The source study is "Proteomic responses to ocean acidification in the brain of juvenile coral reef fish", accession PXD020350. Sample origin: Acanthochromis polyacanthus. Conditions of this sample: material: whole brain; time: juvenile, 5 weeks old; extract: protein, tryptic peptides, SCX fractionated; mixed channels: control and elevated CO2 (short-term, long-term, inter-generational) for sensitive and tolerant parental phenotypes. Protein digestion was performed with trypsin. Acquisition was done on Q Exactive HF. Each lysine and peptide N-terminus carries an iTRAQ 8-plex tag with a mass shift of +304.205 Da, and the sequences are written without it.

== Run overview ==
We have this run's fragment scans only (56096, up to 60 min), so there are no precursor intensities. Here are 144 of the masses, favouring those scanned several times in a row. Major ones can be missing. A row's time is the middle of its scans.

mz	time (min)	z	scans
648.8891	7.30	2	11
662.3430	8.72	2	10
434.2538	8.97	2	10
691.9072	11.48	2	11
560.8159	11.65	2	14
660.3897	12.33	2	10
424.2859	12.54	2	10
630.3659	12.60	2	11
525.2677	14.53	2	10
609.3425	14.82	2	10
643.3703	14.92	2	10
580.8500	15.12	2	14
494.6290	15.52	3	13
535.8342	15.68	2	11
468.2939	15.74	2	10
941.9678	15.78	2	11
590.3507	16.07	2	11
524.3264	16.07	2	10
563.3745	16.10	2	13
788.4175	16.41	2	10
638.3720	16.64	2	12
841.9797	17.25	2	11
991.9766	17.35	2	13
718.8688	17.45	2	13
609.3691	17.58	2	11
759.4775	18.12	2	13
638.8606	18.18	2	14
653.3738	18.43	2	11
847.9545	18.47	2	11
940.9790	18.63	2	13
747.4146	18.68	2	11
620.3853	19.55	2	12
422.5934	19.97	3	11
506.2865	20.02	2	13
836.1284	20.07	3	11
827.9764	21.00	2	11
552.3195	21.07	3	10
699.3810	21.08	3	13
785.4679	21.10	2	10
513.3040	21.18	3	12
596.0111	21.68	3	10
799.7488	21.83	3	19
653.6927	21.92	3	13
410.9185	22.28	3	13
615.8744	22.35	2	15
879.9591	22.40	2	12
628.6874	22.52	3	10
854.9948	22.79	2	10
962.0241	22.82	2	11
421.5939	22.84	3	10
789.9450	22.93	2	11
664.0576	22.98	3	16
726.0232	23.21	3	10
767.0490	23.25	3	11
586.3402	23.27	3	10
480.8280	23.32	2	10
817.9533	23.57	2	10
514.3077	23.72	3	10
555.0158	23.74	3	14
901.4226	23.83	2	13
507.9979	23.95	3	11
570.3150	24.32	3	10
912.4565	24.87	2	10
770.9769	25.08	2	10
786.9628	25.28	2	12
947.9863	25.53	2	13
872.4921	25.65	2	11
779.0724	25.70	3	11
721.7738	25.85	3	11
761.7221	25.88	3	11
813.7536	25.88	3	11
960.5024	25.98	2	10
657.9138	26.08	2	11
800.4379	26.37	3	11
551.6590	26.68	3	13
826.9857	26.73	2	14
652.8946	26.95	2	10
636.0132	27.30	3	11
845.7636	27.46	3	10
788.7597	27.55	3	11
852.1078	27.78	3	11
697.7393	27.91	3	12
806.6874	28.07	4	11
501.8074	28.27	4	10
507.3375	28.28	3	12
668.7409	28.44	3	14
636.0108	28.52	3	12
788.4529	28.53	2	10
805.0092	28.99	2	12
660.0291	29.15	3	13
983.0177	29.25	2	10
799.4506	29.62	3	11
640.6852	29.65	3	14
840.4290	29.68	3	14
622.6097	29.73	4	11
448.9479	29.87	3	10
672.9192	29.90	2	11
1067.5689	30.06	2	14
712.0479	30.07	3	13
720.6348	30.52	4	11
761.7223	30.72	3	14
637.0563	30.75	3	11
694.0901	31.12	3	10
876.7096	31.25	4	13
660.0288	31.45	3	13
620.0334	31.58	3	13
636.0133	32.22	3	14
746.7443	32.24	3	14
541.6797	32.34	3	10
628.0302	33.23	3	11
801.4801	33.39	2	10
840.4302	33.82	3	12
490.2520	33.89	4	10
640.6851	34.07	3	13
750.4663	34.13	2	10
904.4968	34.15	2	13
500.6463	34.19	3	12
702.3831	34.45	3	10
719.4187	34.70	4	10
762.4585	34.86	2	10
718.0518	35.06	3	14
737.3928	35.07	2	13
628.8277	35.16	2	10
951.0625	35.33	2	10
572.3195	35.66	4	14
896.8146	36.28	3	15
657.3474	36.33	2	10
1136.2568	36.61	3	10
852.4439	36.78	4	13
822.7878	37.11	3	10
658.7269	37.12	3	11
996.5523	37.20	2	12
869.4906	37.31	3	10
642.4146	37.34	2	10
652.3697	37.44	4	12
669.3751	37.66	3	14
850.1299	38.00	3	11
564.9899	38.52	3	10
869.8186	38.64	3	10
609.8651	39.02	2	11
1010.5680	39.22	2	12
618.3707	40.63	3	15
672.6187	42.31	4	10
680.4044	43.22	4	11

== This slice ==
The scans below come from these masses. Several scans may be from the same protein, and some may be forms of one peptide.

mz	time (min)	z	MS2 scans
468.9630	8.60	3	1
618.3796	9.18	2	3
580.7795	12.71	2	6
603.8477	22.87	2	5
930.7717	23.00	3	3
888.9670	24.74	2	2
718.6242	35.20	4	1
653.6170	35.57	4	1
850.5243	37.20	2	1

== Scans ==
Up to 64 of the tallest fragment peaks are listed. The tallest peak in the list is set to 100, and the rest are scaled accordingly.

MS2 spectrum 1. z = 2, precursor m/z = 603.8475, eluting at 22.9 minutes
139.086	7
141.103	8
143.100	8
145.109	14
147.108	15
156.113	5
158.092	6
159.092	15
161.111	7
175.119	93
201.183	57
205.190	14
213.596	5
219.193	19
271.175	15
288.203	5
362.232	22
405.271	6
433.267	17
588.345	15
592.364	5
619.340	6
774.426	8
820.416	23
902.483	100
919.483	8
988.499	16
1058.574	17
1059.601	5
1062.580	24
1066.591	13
Identified fragments: y1 (175.119), y2 (288.203), y5 (588.345), y6 (774.426), b1 (362.232), b2 (433.267), b3 (619.340), b5 (820.416), b6 (919.483), y1-NH3 (158.092), y2-NH3 (271.175), b6-NH3 (902.483), a2 (405.271), imm. W (159.092)
Proposed peptide: GAWSNVLR
Est. probability: 0.70
Not ruled out: GAWSNVIR 0.30
Protein: ADP/ATP translocase (A0A3Q1G8S8)

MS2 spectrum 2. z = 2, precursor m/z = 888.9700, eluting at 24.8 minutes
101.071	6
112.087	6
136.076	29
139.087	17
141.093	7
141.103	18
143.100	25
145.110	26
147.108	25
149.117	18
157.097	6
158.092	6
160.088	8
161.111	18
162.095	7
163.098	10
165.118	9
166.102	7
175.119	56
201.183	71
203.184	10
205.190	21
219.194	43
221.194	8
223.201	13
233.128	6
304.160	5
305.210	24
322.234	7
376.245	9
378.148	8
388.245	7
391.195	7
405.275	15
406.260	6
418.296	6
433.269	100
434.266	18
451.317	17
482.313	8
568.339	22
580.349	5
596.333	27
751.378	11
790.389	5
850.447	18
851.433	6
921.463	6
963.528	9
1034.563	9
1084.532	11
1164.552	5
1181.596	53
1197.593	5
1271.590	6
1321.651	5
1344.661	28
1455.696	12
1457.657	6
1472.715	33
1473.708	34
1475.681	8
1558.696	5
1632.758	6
Identified fragments: y1 (175.119), y2 (304.160), y7 (921.463), y9 (1181.596), y10 (1344.661), b1 (433.269), b2 (596.333), b6 (1084.532), y1-NH3 (158.092), y9-NH3 (1164.552), a1 (405.275), a2 (568.339), NLY internal (391.195), imm. Q (101.071), imm. R-NH3 (112.087), imm. Y (136.076), intact tag (305.210)
Proposed peptide: QYPYNNLYLER
Est. probability: 0.90
Protein: NADH dehydrogenase [ubiquinone] 1 beta subcomplex subunit 8, mitochondrial (A0A3Q1FGZ8)
Another precursor seems to contribute: ETSEVLAYDTTQTQDVEK (3+), giving y1 (451.317), b4 (751.378), b5 (850.447), b6 (963.528), b7 (1034.563)

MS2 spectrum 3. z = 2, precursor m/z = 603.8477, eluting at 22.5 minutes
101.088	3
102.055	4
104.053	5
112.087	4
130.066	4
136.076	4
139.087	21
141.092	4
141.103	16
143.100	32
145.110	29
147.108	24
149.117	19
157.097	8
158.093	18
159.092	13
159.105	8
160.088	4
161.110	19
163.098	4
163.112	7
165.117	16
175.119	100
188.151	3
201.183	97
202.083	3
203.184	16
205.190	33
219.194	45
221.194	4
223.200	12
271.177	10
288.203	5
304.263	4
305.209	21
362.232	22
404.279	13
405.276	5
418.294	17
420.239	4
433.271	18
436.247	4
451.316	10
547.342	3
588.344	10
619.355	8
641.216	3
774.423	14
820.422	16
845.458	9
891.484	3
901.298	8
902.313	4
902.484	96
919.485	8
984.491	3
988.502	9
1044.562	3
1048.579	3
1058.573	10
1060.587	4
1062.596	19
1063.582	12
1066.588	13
Identified fragments: y1 (175.119), y2 (288.203), y5 (588.344), y6 (774.423), y7 (845.458), b1 (362.232), b2 (433.271), b3 (619.355), b5 (820.422), b6 (919.485), y1-NH3 (158.093), y2-NH3 (271.177), a2 (405.276), imm. R-NH3 (112.087), imm. W (159.092), intact tag (305.209)
Proposed peptide: GAWSNVLR
Est. probability: 0.70
Not ruled out: GAWSNVIR 0.30
Protein: ADP/ATP translocase (A0A3Q1G8S8)

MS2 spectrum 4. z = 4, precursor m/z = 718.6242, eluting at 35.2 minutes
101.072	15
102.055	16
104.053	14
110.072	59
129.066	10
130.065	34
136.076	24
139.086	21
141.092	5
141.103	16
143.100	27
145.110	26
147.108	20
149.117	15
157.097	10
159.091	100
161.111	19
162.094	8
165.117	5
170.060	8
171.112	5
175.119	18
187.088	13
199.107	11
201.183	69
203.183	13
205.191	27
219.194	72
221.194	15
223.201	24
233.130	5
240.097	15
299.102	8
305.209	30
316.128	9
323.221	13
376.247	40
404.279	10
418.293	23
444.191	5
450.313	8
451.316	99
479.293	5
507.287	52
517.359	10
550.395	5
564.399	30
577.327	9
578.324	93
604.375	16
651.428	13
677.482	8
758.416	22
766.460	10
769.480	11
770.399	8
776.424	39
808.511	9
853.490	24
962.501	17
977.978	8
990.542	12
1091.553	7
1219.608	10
Identified fragments: y1 (451.316), y3 (651.428), y4 (766.460), y5 (853.490), y6 (990.542), y11++ (770.399), b1 (376.247), b2 (507.287), b3 (578.324), b5 (776.424), b6 (962.501), b7 (1091.553), b8 (1219.608), b5-H2O (758.416), a2 (479.293), PT-CO internal (171.112), PT internal (199.107), WE internal (316.128), imm. Q (101.072), imm. E (102.055), imm. M (104.053), imm. H (110.072), imm. W (159.091), intact tag (305.209)
Proposed peptide: AMAPTWEQLATTFEHSDTVK
Est. probability: 0.99
Protein: Thioredoxin domain-containing protein 5 (A0A3Q1GEK1)

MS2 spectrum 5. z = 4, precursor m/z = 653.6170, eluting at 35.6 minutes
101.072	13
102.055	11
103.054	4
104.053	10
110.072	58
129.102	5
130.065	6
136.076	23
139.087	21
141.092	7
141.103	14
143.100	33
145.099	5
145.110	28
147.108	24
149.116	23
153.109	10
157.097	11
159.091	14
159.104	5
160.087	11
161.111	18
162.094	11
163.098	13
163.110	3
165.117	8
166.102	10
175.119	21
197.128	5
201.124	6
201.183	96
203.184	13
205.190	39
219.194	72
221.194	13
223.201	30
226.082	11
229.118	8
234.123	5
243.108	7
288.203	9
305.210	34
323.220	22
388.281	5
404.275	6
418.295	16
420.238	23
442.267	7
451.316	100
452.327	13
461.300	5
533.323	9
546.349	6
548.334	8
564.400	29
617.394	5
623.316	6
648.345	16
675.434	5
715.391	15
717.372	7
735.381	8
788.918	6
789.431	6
Identified fragments: y1 (451.316), y2 (564.400), b1 (420.238), b2 (533.323), b3 (648.345), b4 (735.381), b7++ (715.391), b8++ (788.918), y3-NH3 (675.434), b4-H2O (717.372), imm. Q (101.072), imm. E (102.055), intact tag (305.210)
Proposed peptide: DLDSFKDFVENQLK picked at isotope +1
Est. probability: 0.70
Not ruled out: DLDSFKDFVEN(deam)QLK 0.25
Protein: Thioredoxin domain-containing protein 5 (A0A3Q1GEK1)

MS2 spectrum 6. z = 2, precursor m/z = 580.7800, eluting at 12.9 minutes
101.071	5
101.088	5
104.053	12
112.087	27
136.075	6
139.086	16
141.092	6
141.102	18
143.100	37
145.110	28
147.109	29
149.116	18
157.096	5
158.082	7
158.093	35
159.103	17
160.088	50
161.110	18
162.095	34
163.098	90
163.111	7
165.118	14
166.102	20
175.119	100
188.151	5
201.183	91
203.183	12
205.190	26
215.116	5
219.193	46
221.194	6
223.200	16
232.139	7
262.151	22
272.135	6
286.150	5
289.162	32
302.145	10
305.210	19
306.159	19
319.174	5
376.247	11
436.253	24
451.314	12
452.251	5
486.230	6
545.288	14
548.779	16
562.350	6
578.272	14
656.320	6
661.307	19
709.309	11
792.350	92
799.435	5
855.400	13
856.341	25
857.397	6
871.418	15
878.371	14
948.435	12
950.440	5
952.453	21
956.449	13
Identified fragments: y1 (175.119), y2 (232.139), y3 (319.174), y5 (578.272), y6 (709.309), b1 (452.251), y1-NH3 (158.093), y2-NH3 (215.116), y3-NH3 (302.145), prec-CH4SO++ (548.779), imm. Q (101.071), imm. M (104.053), imm. R-NH3 (112.087)
Proposed peptide: M(ox)MMQSGR
Est. probability: 0.80
Not ruled out: MM(ox)MQSGR 0.15
Protein: ADP/ATP translocase (A0A3Q1G8S8)

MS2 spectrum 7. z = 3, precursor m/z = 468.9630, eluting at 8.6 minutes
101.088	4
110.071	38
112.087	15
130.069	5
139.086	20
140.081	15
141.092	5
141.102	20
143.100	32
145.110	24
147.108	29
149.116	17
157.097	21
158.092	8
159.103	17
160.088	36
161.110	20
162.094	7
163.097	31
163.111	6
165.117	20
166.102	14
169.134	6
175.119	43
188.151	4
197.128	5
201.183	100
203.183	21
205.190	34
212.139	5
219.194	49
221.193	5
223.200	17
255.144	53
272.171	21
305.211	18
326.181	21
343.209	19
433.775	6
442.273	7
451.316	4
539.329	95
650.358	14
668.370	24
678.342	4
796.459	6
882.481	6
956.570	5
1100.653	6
Identified fragments: y1 (175.119), y2 (272.171), y3 (343.209), y4 (442.273), y5 (539.329), y6 (668.370), b2++ (433.775), y1-NH3 (158.092), y2-NH3 (255.144), y3-NH3 (326.181), y6-H2O (650.358), imm. R-NH3 (112.087), intact tag (305.211)
Proposed peptide: KEPVAPR
Est. probability: 0.99
Protein: Si:ch73-119p20.1 (A0A3Q1EX09)

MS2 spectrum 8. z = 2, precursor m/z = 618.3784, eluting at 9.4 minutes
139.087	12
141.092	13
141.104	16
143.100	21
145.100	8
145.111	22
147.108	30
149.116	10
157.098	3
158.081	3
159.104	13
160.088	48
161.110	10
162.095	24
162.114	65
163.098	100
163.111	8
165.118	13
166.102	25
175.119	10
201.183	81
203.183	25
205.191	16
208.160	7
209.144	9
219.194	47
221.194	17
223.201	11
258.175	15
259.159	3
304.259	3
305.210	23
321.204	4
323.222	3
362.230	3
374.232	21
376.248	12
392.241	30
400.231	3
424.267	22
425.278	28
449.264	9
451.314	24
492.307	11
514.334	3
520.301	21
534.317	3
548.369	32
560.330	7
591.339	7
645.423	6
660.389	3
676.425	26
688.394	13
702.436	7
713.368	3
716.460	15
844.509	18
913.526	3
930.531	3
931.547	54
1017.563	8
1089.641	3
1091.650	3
Identified fragments: y1 (451.314), y2 (548.369), y4 (716.460), y6 (844.509), b1 (392.241), b2 (449.264), b3 (520.301), b5 (688.394), a3 (492.307), intact tag (305.210)
Proposed peptide: SGAPAPK
Est. probability: 0.95
Protein: Si:ch73-119p20.1 (A0A3Q1EX09)

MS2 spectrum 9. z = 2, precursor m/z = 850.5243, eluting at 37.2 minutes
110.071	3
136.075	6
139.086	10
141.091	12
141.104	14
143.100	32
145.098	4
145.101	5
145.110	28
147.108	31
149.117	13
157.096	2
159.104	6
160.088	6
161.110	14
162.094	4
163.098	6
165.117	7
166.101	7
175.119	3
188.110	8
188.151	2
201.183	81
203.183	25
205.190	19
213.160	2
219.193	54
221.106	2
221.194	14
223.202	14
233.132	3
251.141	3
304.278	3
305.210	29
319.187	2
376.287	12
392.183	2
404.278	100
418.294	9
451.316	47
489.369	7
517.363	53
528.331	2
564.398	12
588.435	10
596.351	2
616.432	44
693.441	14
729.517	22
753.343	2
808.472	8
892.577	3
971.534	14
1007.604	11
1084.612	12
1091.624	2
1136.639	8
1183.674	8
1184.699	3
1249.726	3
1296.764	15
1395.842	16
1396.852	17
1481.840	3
Identified fragments: y1 (451.316), y2 (564.398), y3 (693.441), y4 (808.472), y5 (971.534), y6 (1084.612), y7 (1183.674), y8 (1296.764), b1 (404.278), b2 (517.363), b3 (616.432), b4 (729.517), b5 (892.577), b6 (1007.604), b7 (1136.639), b8 (1249.726), a1 (376.287), a2 (489.369), a3 (588.435), LV internal (213.160), imm. Y (136.075), intact tag (305.210)
Proposed peptide: VLVLYDEIK
Est. probability: 0.50
Not ruled out: VLVLYDELK 0.50
Protein: ADP/ATP translocase (A0A3Q1G8S8)

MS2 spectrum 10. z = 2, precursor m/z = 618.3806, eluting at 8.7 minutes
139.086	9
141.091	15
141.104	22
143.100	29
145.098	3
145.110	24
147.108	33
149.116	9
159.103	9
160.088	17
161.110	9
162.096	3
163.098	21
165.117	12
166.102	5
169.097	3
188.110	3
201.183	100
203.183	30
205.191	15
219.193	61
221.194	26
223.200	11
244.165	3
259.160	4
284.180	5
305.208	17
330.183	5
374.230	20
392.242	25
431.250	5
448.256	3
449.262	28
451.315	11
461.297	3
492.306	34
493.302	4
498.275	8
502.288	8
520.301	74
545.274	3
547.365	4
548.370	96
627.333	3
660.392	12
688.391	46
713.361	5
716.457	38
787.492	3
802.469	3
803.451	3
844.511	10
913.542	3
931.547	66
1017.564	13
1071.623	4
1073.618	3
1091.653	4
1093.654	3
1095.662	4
Same precursor as scan 8. Recurring here: scan 8's b1, b2, b3, b5, y1, y2, y4 and y6.
Identified fragments: y1 (451.315), y2 (548.370), y4 (716.457), y5 (787.492), y6 (844.511), b1 (392.242), b2 (449.262), b3 (520.301), b5 (688.391), b2-H2O (431.250), b3-H2O (502.288), a3 (492.306), a5 (660.392), intact tag (305.208)
Proposed peptide: SGAPAPK
Est. probability: 0.99
Protein: Si:ch73-119p20.1 (A0A3Q1EX09)

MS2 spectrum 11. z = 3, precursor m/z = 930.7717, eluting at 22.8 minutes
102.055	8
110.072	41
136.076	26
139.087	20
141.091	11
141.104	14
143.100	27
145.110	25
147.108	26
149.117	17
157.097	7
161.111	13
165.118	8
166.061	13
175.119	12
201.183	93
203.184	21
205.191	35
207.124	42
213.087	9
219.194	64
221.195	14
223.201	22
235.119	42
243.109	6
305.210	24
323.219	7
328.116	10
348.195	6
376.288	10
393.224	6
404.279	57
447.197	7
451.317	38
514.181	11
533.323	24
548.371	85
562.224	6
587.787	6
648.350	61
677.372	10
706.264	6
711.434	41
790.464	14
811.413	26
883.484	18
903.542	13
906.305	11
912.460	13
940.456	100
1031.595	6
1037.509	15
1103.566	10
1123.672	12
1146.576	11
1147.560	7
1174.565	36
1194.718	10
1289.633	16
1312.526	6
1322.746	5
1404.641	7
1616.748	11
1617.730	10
Identified fragments: y1 (451.317), y2 (548.371), y3 (711.434), y5 (883.484), y7 (1103.566), y9 (1289.633), y12 (1616.748), b1 (404.279), b2 (533.323), b3 (648.350), b4 (811.413), b5 (940.456), b6 (1037.509), b7 (1174.565), b7++ (587.787), a1 (376.288), a5 (912.460), a7 (1146.576), PH-CO internal (207.124), PD internal (213.087), PH internal (235.119), PDN(deam) internal (328.116), PHPD internal (447.197), PDN(deam)GE internal (514.181), PHPDN(deam) internal (562.224), imm. E (102.055), imm. H (110.072), imm. Y (136.076), intact tag (305.210)
Proposed peptide: VEDYEPHPDN(deam)GEGYGDYPK
Est. probability: 0.95
Protein: NADH dehydrogenase [ubiquinone] 1 beta subcomplex subunit 8, mitochondrial (A0A3Q1FGZ8)

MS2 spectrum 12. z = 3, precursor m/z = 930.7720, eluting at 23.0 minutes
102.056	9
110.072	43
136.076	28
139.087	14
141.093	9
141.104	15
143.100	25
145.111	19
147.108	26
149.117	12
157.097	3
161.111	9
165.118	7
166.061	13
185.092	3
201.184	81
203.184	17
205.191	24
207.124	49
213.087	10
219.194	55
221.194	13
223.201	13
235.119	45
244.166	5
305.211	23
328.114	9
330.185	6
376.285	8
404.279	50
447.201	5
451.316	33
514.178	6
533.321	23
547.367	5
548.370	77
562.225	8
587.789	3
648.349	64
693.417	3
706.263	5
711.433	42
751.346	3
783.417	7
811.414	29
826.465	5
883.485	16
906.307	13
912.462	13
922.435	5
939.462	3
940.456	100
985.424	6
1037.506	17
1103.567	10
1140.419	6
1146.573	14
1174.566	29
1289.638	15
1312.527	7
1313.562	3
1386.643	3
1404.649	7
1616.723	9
Same precursor as scan 11 and at about the same time. Recurring here: scan 11's b7++, y1, y2, y3, y5, y7, y9 and y12.
Identified fragments: y1 (451.316), y2 (548.370), y3 (711.433), y4 (826.465), y5 (883.485), y7 (1103.567), y9 (1289.638), y10 (1404.649), y12 (1616.723), b1 (404.279), b2 (533.321), b3 (648.349), b4 (811.414), b5 (940.456), b6 (1037.506), b7 (1174.566), b7++ (587.789), b9 (1386.643), b10++ (751.346), y3-H2O (693.417), b5-H2O (922.435), a1 (376.285), a4 (783.417), a5 (912.462), a7 (1146.573), PD-CO internal (185.092), PH-CO internal (207.124), PD internal (213.087), PH internal (235.119), PDN(deam) internal (328.114), PHPD internal (447.201), PDN(deam)GE internal (514.178), PHPDN(deam) internal (562.225), imm. E (102.056), imm. H (110.072), imm. Y (136.076), intact tag (305.211)
Proposed peptide: VEDYEPHPDN(deam)GEGYGDYPK
Est. probability: 0.99
Protein: NADH dehydrogenase [ubiquinone] 1 beta subcomplex subunit 8, mitochondrial (A0A3Q1FGZ8)

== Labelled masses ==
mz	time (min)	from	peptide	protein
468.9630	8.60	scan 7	KEPVAPR	Si:ch73-119p20.1 (A0A3Q1EX09)
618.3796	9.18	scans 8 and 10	SGAPAPK	Si:ch73-119p20.1 (A0A3Q1EX09)
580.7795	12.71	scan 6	M(ox)MMQSGR (site uncertain)	ADP/ATP translocase (A0A3Q1G8S8)
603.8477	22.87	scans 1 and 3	GAWSNVLR (I or L uncertain)	ADP/ATP translocase (A0A3Q1G8S8)
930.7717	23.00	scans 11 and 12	VEDYEPHPDN(deam)GEGYGDYPK	NADH dehydrogenase [ubiquinone] 1 beta subcomplex subunit 8, mitochondrial (A0A3Q1FGZ8)
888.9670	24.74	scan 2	QYPYNNLYLER	NADH dehydrogenase [ubiquinone] 1 beta subcomplex subunit 8, mitochondrial (A0A3Q1FGZ8)
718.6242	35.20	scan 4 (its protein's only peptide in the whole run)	AMAPTWEQLATTFEHSDTVK	Thioredoxin domain-containing protein 5 (A0A3Q1GEK1) (rests on one peptide)
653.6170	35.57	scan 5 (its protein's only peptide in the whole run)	DLDSFKDFVENQLK picked at isotope +1 (uncertain)	Thioredoxin domain-containing protein 5 (A0A3Q1GEK1) (rests on one peptide)
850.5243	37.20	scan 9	VLVLYDEIK (I or L uncertain)	ADP/ATP translocase (A0A3Q1G8S8)

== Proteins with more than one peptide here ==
- Scans 1, 3, 6 and 9: 3 peptides of ADP/ATP translocase (A0A3Q1G8S8). These scans cover residues 238-244, 273-280 and 287-295 of its 298 residues.
- Scans 2, 11 and 12: 2 peptides of NADH dehydrogenase [ubiquinone] 1 beta subcomplex subunit 8, mitochondrial (A0A3Q1FGZ8). These scans cover residues 75-93 and 176-186 of its 202 residues.
- Scans 4 and 5: 2 peptides of Thioredoxin domain-containing protein 5 (A0A3Q1GEK1). These scans cover residues 197-216 and 257-270 of its 412 residues.
- Scans 7, 8 and 10: 2 peptides of Si:ch73-119p20.1 (A0A3Q1EX09). These scans cover residues 7-13 and 21-27 of its 96 residues.